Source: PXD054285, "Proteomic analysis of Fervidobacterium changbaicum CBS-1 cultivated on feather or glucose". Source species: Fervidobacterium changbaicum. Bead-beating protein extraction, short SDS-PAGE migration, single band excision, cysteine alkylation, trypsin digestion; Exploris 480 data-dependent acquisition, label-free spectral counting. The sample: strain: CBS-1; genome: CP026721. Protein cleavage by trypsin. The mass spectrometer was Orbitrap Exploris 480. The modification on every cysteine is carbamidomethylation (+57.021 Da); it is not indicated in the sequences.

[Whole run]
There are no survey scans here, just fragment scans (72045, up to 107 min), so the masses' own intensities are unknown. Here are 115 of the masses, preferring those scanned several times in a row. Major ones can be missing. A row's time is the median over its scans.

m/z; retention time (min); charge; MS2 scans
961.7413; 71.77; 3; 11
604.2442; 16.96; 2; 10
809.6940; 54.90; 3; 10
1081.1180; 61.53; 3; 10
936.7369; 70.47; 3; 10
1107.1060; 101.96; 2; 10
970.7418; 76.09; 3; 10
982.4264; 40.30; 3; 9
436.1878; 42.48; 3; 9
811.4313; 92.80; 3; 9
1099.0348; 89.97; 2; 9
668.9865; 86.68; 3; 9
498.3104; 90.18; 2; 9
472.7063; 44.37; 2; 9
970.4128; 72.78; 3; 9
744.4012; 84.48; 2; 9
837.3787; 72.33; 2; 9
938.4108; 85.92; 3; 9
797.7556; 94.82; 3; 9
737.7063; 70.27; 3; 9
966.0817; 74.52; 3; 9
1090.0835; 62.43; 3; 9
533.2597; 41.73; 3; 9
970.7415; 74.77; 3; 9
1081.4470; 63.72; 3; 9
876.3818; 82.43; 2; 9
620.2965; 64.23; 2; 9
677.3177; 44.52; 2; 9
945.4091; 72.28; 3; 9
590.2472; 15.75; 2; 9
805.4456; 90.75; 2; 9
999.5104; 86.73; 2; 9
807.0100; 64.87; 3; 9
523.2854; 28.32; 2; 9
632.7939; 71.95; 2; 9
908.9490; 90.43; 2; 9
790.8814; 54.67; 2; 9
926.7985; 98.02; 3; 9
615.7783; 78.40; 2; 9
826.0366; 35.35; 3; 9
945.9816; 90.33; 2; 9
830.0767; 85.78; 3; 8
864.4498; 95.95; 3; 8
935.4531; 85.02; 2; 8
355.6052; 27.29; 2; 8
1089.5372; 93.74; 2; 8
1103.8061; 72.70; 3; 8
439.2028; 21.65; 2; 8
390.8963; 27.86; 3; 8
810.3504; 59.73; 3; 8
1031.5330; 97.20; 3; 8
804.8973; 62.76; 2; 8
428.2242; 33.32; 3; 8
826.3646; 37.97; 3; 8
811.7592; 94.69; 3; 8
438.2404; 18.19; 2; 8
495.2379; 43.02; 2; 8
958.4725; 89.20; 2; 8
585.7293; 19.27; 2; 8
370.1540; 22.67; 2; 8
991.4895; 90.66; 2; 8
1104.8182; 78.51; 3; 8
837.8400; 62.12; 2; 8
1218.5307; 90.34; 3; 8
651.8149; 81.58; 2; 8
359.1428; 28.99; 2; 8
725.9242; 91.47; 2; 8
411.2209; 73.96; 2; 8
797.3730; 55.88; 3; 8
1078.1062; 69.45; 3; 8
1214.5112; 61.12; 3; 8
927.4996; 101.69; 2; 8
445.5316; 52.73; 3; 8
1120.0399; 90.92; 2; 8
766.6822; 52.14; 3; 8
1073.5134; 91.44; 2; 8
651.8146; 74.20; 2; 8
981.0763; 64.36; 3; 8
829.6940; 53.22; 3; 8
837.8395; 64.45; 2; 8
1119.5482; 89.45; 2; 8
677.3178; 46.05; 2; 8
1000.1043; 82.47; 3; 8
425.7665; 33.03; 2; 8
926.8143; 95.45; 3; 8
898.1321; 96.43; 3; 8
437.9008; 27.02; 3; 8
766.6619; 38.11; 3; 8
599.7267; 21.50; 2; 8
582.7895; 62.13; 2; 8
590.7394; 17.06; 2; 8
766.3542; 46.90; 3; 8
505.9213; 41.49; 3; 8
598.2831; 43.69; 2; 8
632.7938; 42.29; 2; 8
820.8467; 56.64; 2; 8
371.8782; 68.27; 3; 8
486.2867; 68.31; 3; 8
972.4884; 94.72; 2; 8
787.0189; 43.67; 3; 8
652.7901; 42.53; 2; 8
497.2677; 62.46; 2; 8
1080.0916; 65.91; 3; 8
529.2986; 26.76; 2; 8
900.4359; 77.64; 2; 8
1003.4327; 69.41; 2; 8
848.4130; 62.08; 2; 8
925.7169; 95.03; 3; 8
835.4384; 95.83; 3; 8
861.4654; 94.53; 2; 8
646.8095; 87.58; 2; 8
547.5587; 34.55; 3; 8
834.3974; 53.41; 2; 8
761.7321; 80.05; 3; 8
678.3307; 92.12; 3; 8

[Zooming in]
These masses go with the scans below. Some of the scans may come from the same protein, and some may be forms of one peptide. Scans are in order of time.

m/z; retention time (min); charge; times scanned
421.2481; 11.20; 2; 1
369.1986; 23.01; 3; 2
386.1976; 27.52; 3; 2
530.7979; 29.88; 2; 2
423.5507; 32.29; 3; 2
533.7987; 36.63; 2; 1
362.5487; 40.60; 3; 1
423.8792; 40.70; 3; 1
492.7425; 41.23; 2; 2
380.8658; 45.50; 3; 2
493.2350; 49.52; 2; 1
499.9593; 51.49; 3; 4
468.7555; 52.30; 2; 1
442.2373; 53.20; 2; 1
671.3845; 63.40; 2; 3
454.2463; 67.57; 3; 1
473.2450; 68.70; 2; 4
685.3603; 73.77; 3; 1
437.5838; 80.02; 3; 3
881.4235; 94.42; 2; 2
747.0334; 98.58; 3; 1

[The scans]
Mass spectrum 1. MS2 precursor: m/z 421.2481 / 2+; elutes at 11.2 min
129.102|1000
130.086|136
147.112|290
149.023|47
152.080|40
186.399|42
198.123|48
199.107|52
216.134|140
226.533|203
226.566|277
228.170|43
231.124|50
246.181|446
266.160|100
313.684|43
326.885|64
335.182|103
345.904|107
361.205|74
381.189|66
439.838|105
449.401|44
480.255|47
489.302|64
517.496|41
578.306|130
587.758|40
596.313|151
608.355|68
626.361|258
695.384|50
Rank 1: SKHKDVK - 99%
From: Oxidoreductase (CBS1_07700, A0ABX5QU12)
What each peak is:
y1: 147.112
y2: 246.181
y3: 361.205
y4: 489.302
y5: 626.361
y5++: 313.684
b2: 216.134
b5: 596.313
b6: 695.384
y1-H2O: 129.102
y1-NH3: 130.086
y2-H2O: 228.170
y5-H2O: 608.355
b2-H2O: 198.123
b2-NH3: 199.107
b3-H2O: 335.182
b5-H2O: 578.306
int(KH): 266.160
int(HKD): 381.189
int(HKDV): 480.255

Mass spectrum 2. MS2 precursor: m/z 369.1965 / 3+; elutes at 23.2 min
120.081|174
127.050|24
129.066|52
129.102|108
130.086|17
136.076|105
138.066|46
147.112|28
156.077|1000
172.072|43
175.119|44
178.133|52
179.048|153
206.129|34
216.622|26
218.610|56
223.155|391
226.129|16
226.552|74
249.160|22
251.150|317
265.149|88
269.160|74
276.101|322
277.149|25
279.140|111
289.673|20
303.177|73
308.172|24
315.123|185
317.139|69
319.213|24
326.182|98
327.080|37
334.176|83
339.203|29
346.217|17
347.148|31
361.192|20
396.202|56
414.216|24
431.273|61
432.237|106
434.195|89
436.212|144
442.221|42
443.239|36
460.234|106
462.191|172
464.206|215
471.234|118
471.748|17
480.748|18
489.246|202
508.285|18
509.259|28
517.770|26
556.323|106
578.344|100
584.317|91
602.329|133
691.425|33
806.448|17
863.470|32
Rank 1: AGNGDIFKGAR - 90%
From: Fructose-1,6-bisphosphate aldolase, class II (fba, A0ABX5QPG2)
What each peak is:
y1: 175.119
y3: 303.177
y4: 431.273
y5: 578.344
y5++: 289.673
y6: 691.425
y6++: 346.217
y7: 806.448
y8: 863.470
y8++: 432.237
y10++: 517.770
b2: 129.066
y9-NH3++: 480.748
y10-NH3++: 509.259
imm(F): 120.081

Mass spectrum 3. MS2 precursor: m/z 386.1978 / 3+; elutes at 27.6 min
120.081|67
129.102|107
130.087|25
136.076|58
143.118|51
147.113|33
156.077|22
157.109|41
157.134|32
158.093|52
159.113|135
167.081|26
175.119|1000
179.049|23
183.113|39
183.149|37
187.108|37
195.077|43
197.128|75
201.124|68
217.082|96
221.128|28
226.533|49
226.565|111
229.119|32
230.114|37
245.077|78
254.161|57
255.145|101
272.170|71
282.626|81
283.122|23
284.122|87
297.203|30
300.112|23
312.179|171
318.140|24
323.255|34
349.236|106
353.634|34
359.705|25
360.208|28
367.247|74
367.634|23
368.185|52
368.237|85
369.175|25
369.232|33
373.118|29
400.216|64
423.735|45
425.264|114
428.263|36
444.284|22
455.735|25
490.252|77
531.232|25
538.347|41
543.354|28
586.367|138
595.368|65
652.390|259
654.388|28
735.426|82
Rank 1: IDEM[Oxidation]GGLIHR - 99%
From: Oxidoreductase (CBS1_07700, A0ABX5QU12)
What each peak is:
y1: 175.119
y2: 312.179
y3: 425.264
y4: 538.347
y5: 595.368
y6: 652.390
y7++: 400.216
b2: 229.119
y1-H2O: 157.109
y1-NH3: 158.093
y7-CH4SO: 735.426
y8-H2O++: 455.735
a2: 201.124
int(DE-CO): 217.082
int(DE): 245.077

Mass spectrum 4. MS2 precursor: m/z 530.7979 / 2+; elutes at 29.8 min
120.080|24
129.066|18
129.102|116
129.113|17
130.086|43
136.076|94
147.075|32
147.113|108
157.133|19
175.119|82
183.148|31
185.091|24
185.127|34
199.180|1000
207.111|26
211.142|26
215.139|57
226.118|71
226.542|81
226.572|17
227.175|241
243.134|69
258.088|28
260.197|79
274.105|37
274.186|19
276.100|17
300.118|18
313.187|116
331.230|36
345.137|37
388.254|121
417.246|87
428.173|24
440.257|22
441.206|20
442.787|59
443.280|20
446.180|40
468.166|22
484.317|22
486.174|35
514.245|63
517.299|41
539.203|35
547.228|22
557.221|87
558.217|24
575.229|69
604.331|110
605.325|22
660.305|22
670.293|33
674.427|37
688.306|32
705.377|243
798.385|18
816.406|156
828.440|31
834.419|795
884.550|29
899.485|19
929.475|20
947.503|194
Rank 1: IIETSEGAIK - 99%
From: Fructose-1,6-bisphosphate aldolase, class II (fba, A0ABX5QPG2)
What each peak is:
y1: 147.113
y2: 260.197
y3: 331.230
y4: 388.254
y5: 517.299
y6: 604.331
y7: 705.377
y8: 834.419
y9: 947.503
b2: 227.175
y1-H2O: 129.102
y1-NH3: 130.086
y8-H2O: 816.406
a2: 199.180
int(GA): 129.066
int(AI-CO): 157.133
int(AI): 185.127
int(IE-CO): 215.139
int(IE): 243.134
int(SEG): 274.105

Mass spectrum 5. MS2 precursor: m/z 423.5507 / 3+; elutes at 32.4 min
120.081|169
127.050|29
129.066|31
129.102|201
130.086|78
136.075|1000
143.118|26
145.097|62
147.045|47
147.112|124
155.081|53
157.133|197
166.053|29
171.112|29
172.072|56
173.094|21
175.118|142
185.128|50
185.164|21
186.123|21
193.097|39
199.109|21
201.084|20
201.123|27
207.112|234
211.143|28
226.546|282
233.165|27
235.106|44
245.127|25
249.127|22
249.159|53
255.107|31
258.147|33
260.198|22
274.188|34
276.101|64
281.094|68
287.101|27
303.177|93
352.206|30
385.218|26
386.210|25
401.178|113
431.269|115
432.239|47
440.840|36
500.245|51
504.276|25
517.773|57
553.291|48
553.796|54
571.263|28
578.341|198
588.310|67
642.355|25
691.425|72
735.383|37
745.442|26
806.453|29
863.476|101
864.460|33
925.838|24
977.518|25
Compared with scan 2, the neutral mass is about 163.06 Da heavier. Shared peaks include scan 2's y3, y4, y5, y6, y7, y8, y8++ and y10++.
Rank 1: YAGNGDIFKGAR - 99%
From: Fructose-1,6-bisphosphate aldolase, class II (fba, A0ABX5QPG2)
What each peak is:
y1: 175.118
y3: 303.177
y4: 431.269
y5: 578.341
y6: 691.425
y7: 806.453
y8: 863.476
y8++: 432.239
y9: 977.518
y10++: 517.773
y11++: 553.291
b2: 235.106
a2: 207.112
int(AG): 129.066
int(GN): 172.072
int(KG): 186.123
int(NGD): 287.101
imm(F): 120.081
imm(Y): 136.075
y11++ iso1: 553.796

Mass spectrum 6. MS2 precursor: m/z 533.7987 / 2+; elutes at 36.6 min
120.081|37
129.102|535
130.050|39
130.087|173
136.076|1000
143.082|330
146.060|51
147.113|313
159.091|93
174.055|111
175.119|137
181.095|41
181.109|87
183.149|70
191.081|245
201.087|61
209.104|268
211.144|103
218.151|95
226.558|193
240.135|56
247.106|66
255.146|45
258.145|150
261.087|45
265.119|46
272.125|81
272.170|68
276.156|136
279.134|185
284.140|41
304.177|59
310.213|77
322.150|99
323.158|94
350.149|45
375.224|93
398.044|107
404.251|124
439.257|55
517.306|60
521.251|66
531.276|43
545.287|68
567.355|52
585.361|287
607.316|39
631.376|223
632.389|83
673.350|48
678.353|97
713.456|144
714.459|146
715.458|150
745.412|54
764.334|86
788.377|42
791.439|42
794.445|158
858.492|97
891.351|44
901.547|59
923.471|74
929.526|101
Rank 1: HAILDGALEK - 99%
From: Fructose-1,6-bisphosphate aldolase, class II (fba, A0ABX5QPG2)
What each peak is:
y1: 147.113
y2: 276.156
y5: 517.306
y7: 745.412
y8: 858.492
y9: 929.526
b2: 209.104
b6: 607.316
b7: 678.353
b8: 791.439
y1-H2O: 129.102
y1-NH3: 130.087
y2-H2O: 258.145
b3-H2O: 304.177
a2: 181.109

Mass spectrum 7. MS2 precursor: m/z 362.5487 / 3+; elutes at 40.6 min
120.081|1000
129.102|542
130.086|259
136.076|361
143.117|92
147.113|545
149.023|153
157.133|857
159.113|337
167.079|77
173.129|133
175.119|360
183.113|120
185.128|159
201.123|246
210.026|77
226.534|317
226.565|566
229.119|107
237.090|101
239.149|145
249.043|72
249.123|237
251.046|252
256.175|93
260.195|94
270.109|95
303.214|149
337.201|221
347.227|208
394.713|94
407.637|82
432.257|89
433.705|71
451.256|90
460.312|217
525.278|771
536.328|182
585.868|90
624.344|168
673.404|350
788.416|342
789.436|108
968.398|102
Rank 1: AILDGALEKR - 99%
From: Fructose-1,6-bisphosphate aldolase, class II (fba, A0ABX5QPG2)
What each peak is:
y1: 175.119
y2: 303.214
y3: 432.257
y6: 673.404
y6++: 337.201
y7: 788.416
y7++: 394.713
y8++: 451.256
b2: 185.128
a2: 157.133

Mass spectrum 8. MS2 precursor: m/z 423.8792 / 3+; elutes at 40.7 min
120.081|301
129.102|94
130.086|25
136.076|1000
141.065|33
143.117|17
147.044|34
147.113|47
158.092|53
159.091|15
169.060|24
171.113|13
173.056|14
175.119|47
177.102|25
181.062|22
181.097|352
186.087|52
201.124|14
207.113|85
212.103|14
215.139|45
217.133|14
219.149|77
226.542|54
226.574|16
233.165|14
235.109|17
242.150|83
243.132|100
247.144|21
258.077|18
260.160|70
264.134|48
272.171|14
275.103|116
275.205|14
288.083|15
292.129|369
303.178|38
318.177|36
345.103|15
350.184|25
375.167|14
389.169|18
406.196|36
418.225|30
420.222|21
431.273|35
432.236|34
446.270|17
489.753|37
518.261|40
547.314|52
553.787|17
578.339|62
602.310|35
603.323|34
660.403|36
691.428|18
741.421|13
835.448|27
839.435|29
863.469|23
Compared with scan 5, this peptide measures about 0.99 Da heavier. Shared peaks include that scan's b2, y1, y3, y4, y5, y6, y8 and y8++. Moved by the same mass, divided by the ion's charge: that scan's y10++ to 518.261, y11++ to 553.787.
Rank 1: YAGN[Deamidated]GDIFKGAR - 99%
From: Fructose-1,6-bisphosphate aldolase, class II (fba, A0ABX5QPG2)
What each peak is:
y1: 175.119
y3: 303.178
y4: 431.273
y5: 578.339
y6: 691.428
y8: 863.469
y8++: 432.236
y9++: 489.753
y10++: 518.261
y11++: 553.787
b2: 235.109
b3: 292.129
y1-NH3: 158.092
a2: 207.113
a3: 264.134
int(GN[Deamidated]): 173.056
int(N[Deamidated]GD): 288.083
int(GN[Deamidated]GD): 345.103
imm(F): 120.081
imm(Y): 136.076

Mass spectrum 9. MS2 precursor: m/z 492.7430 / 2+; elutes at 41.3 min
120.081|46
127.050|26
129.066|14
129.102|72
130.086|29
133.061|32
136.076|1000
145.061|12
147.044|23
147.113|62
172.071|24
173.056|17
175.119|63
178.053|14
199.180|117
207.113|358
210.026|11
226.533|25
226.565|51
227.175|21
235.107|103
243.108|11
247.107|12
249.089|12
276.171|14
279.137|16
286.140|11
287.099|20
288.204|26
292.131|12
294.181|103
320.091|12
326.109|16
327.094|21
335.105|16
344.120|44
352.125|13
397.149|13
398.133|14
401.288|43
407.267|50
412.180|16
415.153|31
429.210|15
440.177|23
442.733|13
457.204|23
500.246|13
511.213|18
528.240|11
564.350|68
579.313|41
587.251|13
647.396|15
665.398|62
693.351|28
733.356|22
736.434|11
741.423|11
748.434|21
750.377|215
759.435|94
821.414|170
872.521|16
Relative to scan 5, the neutral mass is about 284.16 Da lighter. The peaks in common include scan 5's b2. Shifted by that mass: scan 5's y4 to 147.113 (y1 here), y5 to 294.181 (y2 here), y6 to 407.267 (y3 here), y8 to 579.313 (y5 here), y9 to 693.351 (y6 here).
Rank 1: YAGNGDIFK - 99%
From: Fructose-1,6-bisphosphate aldolase, class II (fba, A0ABX5QPG2)
What each peak is:
y1: 147.113
y2: 294.181
y3: 407.267
y5: 579.313
y6: 693.351
y7: 750.377
y8: 821.414
b2: 235.107
b3: 292.131
y1-H2O: 129.102
y1-NH3: 130.086
y2-H2O: 276.171
y7-NH3: 733.356
a2: 207.113
int(AG): 129.066
int(GD-CO): 145.061
int(GN): 172.071
int(GD): 173.056
int(AGN): 243.108
int(GDI): 286.140
int(NGD): 287.099
int(GNGD): 344.120
imm(F): 120.081
imm(Y): 136.076

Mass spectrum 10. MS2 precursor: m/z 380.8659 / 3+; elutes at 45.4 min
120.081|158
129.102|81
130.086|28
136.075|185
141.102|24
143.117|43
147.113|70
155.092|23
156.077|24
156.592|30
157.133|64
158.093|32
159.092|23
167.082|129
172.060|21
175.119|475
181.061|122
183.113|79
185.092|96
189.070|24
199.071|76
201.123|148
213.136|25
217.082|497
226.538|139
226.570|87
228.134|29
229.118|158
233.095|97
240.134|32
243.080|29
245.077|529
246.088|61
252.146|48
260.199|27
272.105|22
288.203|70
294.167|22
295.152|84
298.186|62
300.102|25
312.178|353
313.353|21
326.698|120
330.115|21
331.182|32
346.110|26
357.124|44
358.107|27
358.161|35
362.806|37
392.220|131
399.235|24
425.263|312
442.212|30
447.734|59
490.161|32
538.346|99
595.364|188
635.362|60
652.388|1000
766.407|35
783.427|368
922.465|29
Against scan 3, the neutral mass is about 16.00 Da lighter. The peaks in common include that scan's b2, y1, y2, y3, y4, y5 and y6. Moved by the same mass, divided by the ion's charge: that scan's y7++ to 392.220.
Rank 1: IDEMGGLIHR - 99%
From: Oxidoreductase (CBS1_07700, A0ABX5QU12)
What each peak is:
y1: 175.119
y2: 312.178
y2++: 156.592
y3: 425.263
y3++: 213.136
y4: 538.346
y5: 595.364
y5++: 298.186
y6: 652.388
y6++: 326.698
y7: 783.427
y7++: 392.220
b2: 229.118
b3: 358.161
y1-NH3: 158.093
y2-H2O: 294.167
y2-NH3: 295.152
y6-NH3: 635.362
y7-NH3: 766.407
y8-H2O++: 447.734
a2: 201.123
int(MG): 189.070
int(DE-CO): 217.082
int(GGL): 228.134
int(DE): 245.077

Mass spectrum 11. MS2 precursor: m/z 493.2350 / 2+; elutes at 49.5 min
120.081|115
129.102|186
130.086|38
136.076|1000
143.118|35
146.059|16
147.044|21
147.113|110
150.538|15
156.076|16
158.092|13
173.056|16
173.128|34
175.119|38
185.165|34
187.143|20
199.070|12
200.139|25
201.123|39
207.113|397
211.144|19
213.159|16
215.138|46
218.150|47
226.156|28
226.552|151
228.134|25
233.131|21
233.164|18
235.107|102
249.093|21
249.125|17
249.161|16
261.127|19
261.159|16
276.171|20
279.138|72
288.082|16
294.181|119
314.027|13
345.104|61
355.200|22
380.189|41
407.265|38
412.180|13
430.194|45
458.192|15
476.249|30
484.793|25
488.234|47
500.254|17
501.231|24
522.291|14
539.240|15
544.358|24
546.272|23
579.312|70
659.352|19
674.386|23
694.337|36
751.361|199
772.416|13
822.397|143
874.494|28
Compared with scan 9, the neutral mass is about 0.98 Da heavier. Recurring here: scan 9's b2, y1, y2, y3 and y5. Moved by the same mass: scan 9's y6 to 694.337, y7 to 751.361, y8 to 822.397.
Rank 1: YAGN[Deamidated]GDIFK - 99%
From: Fructose-1,6-bisphosphate aldolase, class II (fba, A0ABX5QPG2)
What each peak is:
y1: 147.113
y2: 294.181
y3: 407.265
y4: 522.291
y5: 579.312
y6: 694.337
y7: 751.361
y8: 822.397
b2: 235.107
y1-H2O: 129.102
y1-NH3: 130.086
y2-H2O: 276.171
a2: 207.113
int(GN[Deamidated]): 173.056
int(IF-CO): 233.164
int(IF): 261.159
int(N[Deamidated]GD): 288.082
int(GN[Deamidated]GD): 345.104
imm(F): 120.081
imm(Y): 136.076

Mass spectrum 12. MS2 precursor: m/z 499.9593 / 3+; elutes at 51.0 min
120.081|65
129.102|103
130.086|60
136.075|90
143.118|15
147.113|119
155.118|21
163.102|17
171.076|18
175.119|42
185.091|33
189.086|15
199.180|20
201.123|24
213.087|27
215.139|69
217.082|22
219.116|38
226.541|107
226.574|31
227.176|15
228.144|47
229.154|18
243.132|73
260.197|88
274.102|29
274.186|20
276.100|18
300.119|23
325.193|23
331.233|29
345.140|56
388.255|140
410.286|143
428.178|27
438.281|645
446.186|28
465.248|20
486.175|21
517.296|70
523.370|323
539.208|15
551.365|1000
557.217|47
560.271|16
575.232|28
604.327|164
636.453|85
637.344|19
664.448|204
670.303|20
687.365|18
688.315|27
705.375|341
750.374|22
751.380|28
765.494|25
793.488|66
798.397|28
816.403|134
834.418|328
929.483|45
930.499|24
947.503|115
Against scan 4, this peptide measures about 437.27 Da heavier. The peaks in common include that scan's y2, y3, y4, y5, y6, y7, y8 and y9. Moved by the same mass: that scan's b2 to 664.448 (b6 here).
Rank 1: RAPLIIETSEGAIK - 99%
From: Fructose-1,6-bisphosphate aldolase, class II (fba, A0ABX5QPG2)
What each peak is:
y1: 147.113
y2: 260.197
y3: 331.233
y4: 388.255
y5: 517.296
y6: 604.327
y7: 705.375
y8: 834.418
y9: 947.503
b2: 228.144
b3: 325.193
b3++: 163.102
b4: 438.281
b5: 551.365
b6: 664.448
b7: 793.488
y1-H2O: 129.102
y1-NH3: 130.086
y7-H2O: 687.365
y8-H2O: 816.403
y9-H2O: 929.483
y9-H2O++: 465.248
a4: 410.286
a5: 523.370
a6: 636.453
a7: 765.494
int(TS-H2O): 171.076
int(TS): 189.086
int(LI-CO): 199.180
int(IE-CO): 215.139
int(SE): 217.082
int(LI): 227.176
int(IE): 243.132
int(SEG): 274.102
int(SEGA): 345.140

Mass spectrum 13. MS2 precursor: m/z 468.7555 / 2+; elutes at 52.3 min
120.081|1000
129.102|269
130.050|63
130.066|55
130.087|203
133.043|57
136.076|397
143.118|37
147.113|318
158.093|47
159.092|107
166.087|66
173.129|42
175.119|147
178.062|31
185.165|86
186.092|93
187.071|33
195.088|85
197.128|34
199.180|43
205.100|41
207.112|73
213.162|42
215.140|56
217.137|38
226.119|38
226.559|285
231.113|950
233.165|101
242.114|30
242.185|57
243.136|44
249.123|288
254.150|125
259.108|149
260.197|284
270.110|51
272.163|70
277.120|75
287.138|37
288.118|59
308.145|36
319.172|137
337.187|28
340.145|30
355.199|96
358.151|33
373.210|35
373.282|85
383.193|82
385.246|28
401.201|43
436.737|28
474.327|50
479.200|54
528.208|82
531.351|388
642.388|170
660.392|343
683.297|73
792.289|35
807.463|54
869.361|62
Rank 1: EFEGTLLK - 99%
From: Oxidoreductase (CBS1_07700, A0ABX5QU12)
What each peak is:
y1: 147.113
y2: 260.197
y3: 373.282
y4: 474.327
y5: 531.351
y6: 660.392
y7: 807.463
b2: 277.120
y1-H2O: 129.102
y1-NH3: 130.087
y2-H2O: 242.185
y6-H2O: 642.388
b2-H2O: 259.108
a2: 249.123
int(EG): 187.071
int(TL-H2O): 197.128
int(TL): 215.140
int(GTL-H2O): 254.150
int(EGT-H2O): 270.110
int(GTL): 272.163
int(EGT): 288.118
int(GTLL): 385.246
int(EGTL): 401.201
imm(F): 120.081

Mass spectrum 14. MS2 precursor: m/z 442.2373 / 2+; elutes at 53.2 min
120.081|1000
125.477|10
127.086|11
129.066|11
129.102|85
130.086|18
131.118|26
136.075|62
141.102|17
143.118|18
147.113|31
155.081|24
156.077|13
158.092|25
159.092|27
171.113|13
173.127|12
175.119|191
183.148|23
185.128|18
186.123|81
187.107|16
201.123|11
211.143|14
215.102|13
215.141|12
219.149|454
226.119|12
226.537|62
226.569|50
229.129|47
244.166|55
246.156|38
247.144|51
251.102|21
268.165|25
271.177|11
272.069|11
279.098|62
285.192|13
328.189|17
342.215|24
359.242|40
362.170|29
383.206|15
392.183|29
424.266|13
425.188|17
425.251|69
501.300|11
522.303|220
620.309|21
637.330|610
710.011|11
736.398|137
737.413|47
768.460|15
Rank 1: FVDYLAR - 99%
From: Oxidoreductase (CBS1_07700, A0ABX5QU12)
What each peak is:
y1: 175.119
y2: 246.156
y3: 359.242
y4: 522.303
y5: 637.330
y6: 736.398
b2: 247.144
b3: 362.170
y1-NH3: 158.092
y3-NH3: 342.215
b5-H2O: 620.309
a2: 219.149
int(LA): 185.128
int(VD-CO): 187.107
int(VD): 215.102
int(DY-CO): 251.102
int(DY): 279.098
int(DYL): 392.183
imm(F): 120.081
imm(Y): 136.075

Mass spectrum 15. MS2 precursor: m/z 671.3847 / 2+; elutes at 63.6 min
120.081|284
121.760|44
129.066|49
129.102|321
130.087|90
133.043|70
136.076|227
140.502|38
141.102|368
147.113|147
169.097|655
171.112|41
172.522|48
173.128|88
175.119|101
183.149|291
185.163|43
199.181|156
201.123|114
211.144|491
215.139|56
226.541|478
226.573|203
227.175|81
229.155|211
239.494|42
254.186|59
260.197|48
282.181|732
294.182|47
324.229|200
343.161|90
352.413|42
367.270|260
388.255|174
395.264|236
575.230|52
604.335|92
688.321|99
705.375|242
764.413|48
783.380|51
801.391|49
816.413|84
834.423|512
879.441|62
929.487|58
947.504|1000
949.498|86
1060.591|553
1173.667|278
Against scan 12, this peptide measures about 156.10 Da lighter. Shared peaks include that scan's y1, y2, y4, y6, y7, y8 and y9. Shifted by that mass: that scan's b3 to 169.097 (b2 here), b4 to 282.181 (b3 here), b5 to 395.264 (b4 here).
Rank 1: APLIIETSEGAIK - 99%
From: Fructose-1,6-bisphosphate aldolase, class II (fba, A0ABX5QPG2)
What each peak is:
y1: 147.113
y2: 260.197
y4: 388.255
y6: 604.335
y7: 705.375
y8: 834.423
y9: 947.504
y10: 1060.591
y11: 1173.667
b2: 169.097
b3: 282.181
b4: 395.264
y1-H2O: 129.102
y1-NH3: 130.087
y8-H2O: 816.413
y9-H2O: 929.487
a2: 141.102
a3: 254.186
a4: 367.270
int(GA): 129.066
int(PL-CO): 183.149
int(LI-CO): 199.181
int(PL): 211.144
int(LI): 227.175
int(PLI): 324.229

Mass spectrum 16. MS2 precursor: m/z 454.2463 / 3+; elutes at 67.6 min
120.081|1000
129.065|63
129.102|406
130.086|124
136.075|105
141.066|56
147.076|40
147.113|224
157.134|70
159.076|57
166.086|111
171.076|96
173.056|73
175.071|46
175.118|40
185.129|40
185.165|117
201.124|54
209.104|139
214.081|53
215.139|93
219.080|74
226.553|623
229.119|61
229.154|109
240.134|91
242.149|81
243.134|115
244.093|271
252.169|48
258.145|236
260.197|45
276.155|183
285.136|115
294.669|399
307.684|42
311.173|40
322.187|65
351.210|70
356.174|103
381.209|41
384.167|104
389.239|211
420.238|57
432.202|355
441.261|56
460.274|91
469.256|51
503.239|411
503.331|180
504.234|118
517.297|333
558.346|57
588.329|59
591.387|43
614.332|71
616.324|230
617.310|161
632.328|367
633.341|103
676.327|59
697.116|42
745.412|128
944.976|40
Compared with scan 6, the neutral mass is about 294.13 Da heavier. Recurring here: that scan's y1, y2, y5 and y7. Shifted by that mass: that scan's b2 to 503.239 (b4 here).
Rank 1: FFHAILDGALEK - 99%
From: Fructose-1,6-bisphosphate aldolase, class II (fba, A0ABX5QPG2)
What each peak is:
y1: 147.113
y2: 276.155
y3: 389.239
y4: 460.274
y5: 517.297
y6: 632.328
y7: 745.412
b3: 432.202
b4: 503.239
b5: 616.324
y1-H2O: 129.102
y1-NH3: 130.086
y2-H2O: 258.145
a5: 588.329
int(GA): 129.065
int(AI-CO): 157.134
int(DG): 173.056
int(AI): 185.129
int(LD-CO): 201.124
int(HA): 209.104
int(LE-CO): 215.139
int(LD): 229.119
int(GAL): 242.149
int(LE): 243.134
int(DGA): 244.093
int(FH): 285.136
int(HAI): 322.187
int(FHA): 356.174
int(FHAI): 469.256
imm(F): 120.081

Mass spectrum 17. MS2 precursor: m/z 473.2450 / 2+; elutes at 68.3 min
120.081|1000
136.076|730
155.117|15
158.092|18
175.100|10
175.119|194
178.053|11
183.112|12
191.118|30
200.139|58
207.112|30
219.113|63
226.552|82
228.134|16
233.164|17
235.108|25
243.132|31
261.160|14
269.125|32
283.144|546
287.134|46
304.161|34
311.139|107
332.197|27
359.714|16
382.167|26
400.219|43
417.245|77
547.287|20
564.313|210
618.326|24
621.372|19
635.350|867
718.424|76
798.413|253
Rank 1: FYAFLER - 99%
From: Oxidoreductase (CBS1_07700, A0ABX5QU12)
What each peak is:
y1: 175.119
y2: 304.161
y3: 417.245
y4: 564.313
y5: 635.350
y6: 798.413
b2: 311.139
y1-NH3: 158.092
y2-NH3: 287.134
y3-NH3: 400.219
y4-NH3: 547.287
y5-NH3: 618.326
a2: 283.144
int(AF-CO): 191.118
int(YA-CO): 207.112
int(AF): 219.113
int(FL-CO): 233.164
int(YA): 235.108
int(LE): 243.132
int(FL): 261.160
int(AFL): 332.197
imm(F): 120.081
imm(Y): 136.076

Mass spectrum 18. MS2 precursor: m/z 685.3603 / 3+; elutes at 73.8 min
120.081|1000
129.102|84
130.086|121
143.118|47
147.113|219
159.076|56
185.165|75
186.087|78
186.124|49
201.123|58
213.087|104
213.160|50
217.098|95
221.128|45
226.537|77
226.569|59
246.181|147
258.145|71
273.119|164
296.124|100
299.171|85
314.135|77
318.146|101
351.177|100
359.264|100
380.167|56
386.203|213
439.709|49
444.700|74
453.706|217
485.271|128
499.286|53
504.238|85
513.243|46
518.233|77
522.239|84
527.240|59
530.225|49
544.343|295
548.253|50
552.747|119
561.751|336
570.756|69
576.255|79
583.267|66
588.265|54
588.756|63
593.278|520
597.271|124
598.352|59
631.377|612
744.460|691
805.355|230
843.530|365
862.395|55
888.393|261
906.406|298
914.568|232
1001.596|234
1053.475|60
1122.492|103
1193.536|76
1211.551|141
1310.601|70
Rank 1: NVHGNAPDTFSAVLSGQLVK - 99%
From: Oxidoreductase (CBS1_07700, A0ABX5QU12)
What each peak is:
y1: 147.113
y2: 246.181
y3: 359.264
y5: 544.343
y6: 631.377
y7: 744.460
y8: 843.530
y9: 914.568
y10: 1001.596
b3: 351.177
b5: 522.239
b6: 593.278
b8: 805.355
b9: 906.406
b9++: 453.706
b10: 1053.475
b10++: 527.240
b11++: 570.756
b12: 1211.551
b13: 1310.601
y1-H2O: 129.102
y1-NH3: 130.086
b6-NH3: 576.255
b9-H2O: 888.393
b9-H2O++: 444.700
b10-H2O++: 518.233
b11-H2O: 1122.492
b11-H2O++: 561.751
b12-H2O: 1193.536
b12-H2O++: 597.271
a2: 186.124
int(SA): 159.076
int(VL-CO): 185.165
int(NA): 186.087
int(LS): 201.123
int(PD): 213.087
int(VL): 213.160
int(SAV): 258.145
int(SGQ): 273.119
int(PDT-H2O): 296.124
int(GQL): 299.171
int(PDT): 314.135
int(HGNA): 380.167
int(LSGQ): 386.203
imm(F): 120.081

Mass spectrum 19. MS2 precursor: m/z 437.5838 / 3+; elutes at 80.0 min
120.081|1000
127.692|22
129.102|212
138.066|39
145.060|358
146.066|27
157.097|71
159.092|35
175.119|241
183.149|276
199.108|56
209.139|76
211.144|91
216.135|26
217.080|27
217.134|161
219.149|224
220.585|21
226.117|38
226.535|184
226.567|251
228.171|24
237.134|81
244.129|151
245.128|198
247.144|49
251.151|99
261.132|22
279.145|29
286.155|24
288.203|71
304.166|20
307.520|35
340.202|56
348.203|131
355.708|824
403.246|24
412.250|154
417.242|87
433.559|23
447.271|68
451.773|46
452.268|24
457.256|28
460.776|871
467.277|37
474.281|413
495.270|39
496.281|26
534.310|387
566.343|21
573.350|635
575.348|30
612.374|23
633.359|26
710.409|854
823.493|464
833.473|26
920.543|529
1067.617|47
Rank 1: SGVFPLHVWLR - 99%
From: Oxidoreductase (CBS1_07700, A0ABX5QU12)
What each peak is:
y1: 175.119
y2: 288.203
y3: 474.281
y4: 573.350
y5: 710.409
y5++: 355.708
y6: 823.493
y6++: 412.250
y7: 920.543
y7++: 460.776
y8: 1067.617
y8++: 534.310
b2: 145.060
b3: 244.129
y3-NH3: 457.256
b3-H2O: 226.117
a3: 216.135
int(GV-CO): 129.102
int(GV): 157.097
int(PL-CO): 183.149
int(HV-CO): 209.139
int(PL): 211.144
int(FP-CO): 217.134
int(VF-CO): 219.149
int(HV): 237.134
int(FP): 245.128
int(VF): 247.144
int(LH): 251.151
int(VW): 286.155
int(GVF): 304.166
int(PLH): 348.203
int(PLHV): 447.271
int(FPLH): 495.270
imm(F): 120.081
imm(W): 159.092
b2 iso1: 146.066

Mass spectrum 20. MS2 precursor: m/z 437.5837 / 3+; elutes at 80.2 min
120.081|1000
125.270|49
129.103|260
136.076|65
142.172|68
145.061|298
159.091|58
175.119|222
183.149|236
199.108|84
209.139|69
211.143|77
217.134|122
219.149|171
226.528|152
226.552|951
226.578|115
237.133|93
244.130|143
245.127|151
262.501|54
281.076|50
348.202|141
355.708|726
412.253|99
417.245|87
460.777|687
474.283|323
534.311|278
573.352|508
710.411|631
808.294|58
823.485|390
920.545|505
The same precursor as scan 19 and at about the same time. Recurring here: scan 19's y3, y4, y5, y5++, y6++, y7, y7++ and y8++.
Rank 1: SGVFPLHVWLR - 99%
From: Oxidoreductase (CBS1_07700, A0ABX5QU12)
What each peak is:
y1: 175.119
y3: 474.283
y4: 573.352
y5: 710.411
y5++: 355.708
y6++: 412.253
y7: 920.545
y7++: 460.777
y8++: 534.311
b2: 145.061
b3: 244.130
int(PL-CO): 183.149
int(HV-CO): 209.139
int(PL): 211.143
int(FP-CO): 217.134
int(HV): 237.133
int(FP): 245.127
int(PLH): 348.202
imm(F): 120.081
imm(W): 159.091

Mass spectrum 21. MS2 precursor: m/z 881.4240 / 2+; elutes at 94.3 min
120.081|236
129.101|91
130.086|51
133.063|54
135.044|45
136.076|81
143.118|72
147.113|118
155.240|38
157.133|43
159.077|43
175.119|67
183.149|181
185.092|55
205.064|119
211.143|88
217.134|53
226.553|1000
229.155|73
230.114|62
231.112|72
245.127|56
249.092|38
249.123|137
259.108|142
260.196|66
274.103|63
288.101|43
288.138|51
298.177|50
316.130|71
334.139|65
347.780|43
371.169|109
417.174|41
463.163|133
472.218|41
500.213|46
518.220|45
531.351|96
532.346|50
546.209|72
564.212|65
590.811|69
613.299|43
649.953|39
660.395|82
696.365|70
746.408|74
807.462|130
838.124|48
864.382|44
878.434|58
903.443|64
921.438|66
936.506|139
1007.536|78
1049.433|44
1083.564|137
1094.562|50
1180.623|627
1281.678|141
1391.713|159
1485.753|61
Against scan 13, this peptide measures about 825.34 Da heavier. Recurring here: scan 13's y1, y2, y5, y6 and y7.
Rank 1: EFGM[Oxidation]TPFEFEGTLLK - 99%
From: Oxidoreductase (CBS1_07700, A0ABX5QU12)
What each peak is:
y1: 147.113
y2: 260.196
y5: 531.351
y6: 660.395
y7: 807.462
y8: 936.506
y9: 1083.564
y10: 1180.623
y10++: 590.811
y11: 1281.678
y13: 1485.753
b3: 334.139
y1-H2O: 129.101
y1-NH3: 130.086
b2-H2O: 259.108
b3-H2O: 316.130
b4-CH4SO: 417.174
b4-H2O: 463.163
b5-H2O: 564.212
a2: 249.123
int(GT): 159.077
int(GM[Oxidation]): 205.064
int(PF-CO): 217.134
int(PF): 245.127
int(M[Oxidation]T): 249.092
imm(F): 120.081

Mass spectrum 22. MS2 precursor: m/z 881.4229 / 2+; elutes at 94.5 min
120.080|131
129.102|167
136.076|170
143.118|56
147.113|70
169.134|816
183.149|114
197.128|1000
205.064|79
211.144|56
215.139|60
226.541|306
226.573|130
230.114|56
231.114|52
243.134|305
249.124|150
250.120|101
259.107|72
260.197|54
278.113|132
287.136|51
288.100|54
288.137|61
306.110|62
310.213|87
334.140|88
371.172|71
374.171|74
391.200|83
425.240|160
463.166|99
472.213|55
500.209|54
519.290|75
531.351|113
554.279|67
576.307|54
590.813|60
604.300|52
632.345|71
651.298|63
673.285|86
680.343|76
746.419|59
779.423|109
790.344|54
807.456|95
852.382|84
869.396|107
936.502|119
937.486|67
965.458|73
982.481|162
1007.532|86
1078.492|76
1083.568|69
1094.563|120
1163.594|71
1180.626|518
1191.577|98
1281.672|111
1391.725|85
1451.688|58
Same precursor as scan 21 and at about the same time. The peaks in common include scan 21's y2, y5, y7, y8, y9, y10, y10++ and y11.
Rank 1: EFGM[Oxidation]TPFEFEGTLLK - 99%
From: Oxidoreductase (CBS1_07700, A0ABX5QU12)
What each peak is:
y1: 147.113
y2: 260.197
y5: 531.351
y7: 807.456
y8: 936.502
y9: 1083.568
y10: 1180.626
y10++: 590.813
y11: 1281.672
b3: 334.140
y1-H2O: 129.102
y10-NH3: 1163.594
b2-H2O: 259.107
b4-H2O: 463.166
a2: 249.124
int(GM[Oxidation]T-H2O): 288.100
int(GM[Oxidation]T): 306.110
int(PFE): 374.171
imm(F): 120.080

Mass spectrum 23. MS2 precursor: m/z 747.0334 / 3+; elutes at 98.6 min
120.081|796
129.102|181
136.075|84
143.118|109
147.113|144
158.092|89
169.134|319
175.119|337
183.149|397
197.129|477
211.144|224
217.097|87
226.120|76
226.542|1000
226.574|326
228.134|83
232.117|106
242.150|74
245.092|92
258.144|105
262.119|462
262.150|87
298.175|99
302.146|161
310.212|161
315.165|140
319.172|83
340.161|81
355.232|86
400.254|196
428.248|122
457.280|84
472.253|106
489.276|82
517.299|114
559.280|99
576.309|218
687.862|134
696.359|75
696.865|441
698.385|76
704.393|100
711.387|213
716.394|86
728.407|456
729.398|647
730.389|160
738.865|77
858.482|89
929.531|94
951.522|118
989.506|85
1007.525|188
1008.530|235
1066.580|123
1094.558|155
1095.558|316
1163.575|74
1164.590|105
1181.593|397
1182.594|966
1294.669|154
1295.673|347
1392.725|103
Against scan 6, this peptide measures about 1172.50 Da heavier. Shared peaks include scan 6's y1, y5 and y9.
Rank 1: FNINNM[Oxidation]EFFHAILDGALEK - 90%
From: Fructose-1,6-bisphosphate aldolase, class II (fba, A0ABX5QPG2)
What each peak is:
y1: 147.113
y5: 517.299
y9: 929.531
y10: 1066.580
b2: 262.119
y1-H2O: 129.102
y2-H2O: 258.144
b2-NH3: 245.092
imm(F): 120.081

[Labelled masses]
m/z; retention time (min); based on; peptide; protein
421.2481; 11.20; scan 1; SKHKDVK; Oxidoreductase (A0ABX5QU12)
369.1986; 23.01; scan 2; AGNGDIFKGAR; fba
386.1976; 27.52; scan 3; IDEM[Oxidation]GGLIHR; Oxidoreductase (A0ABX5QU12)
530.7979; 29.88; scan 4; IIETSEGAIK; fba
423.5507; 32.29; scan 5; YAGNGDIFKGAR; fba
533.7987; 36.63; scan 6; HAILDGALEK; fba
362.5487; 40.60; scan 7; AILDGALEKR; fba
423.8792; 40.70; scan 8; YAGN[Deamidated]GDIFKGAR; fba
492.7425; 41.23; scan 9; YAGNGDIFK; fba
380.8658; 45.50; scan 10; IDEMGGLIHR; Oxidoreductase (A0ABX5QU12)
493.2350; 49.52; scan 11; YAGN[Deamidated]GDIFK; fba
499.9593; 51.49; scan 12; RAPLIIETSEGAIK; fba
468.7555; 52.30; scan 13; EFEGTLLK; Oxidoreductase (A0ABX5QU12)
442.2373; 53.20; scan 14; FVDYLAR; Oxidoreductase (A0ABX5QU12)
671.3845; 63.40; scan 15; APLIIETSEGAIK; fba
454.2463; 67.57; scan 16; FFHAILDGALEK; fba
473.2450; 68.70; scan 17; FYAFLER; Oxidoreductase (A0ABX5QU12)
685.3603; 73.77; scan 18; NVHGNAPDTFSAVLSGQLVK; Oxidoreductase (A0ABX5QU12)
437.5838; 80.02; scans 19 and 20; SGVFPLHVWLR; Oxidoreductase (A0ABX5QU12)
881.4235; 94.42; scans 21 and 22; EFGM[Oxidation]TPFEFEGTLLK; Oxidoreductase (A0ABX5QU12)
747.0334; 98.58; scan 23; FNINNM[Oxidation]EFFHAILDGALEK; fba

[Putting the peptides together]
- Scans 1, 3, 10, 13, 14, 17, 18, 19, 20, 21 and 22: 8 peptides of Oxidoreductase (CBS1_07700, A0ABX5QU12). These scans cover residues 205-235, 349-358, 429-435, 472-486, 545-551 and 576-582 of its 604 residues.
- Scans 2, 4, 5, 6, 7, 8, 9, 11, 12, 15, 16 and 23: 10 peptides of Fructose-1,6-bisphosphate aldolase, class II (fba, A0ABX5QPG2). These scans cover residues 22-66 of its 311 residues.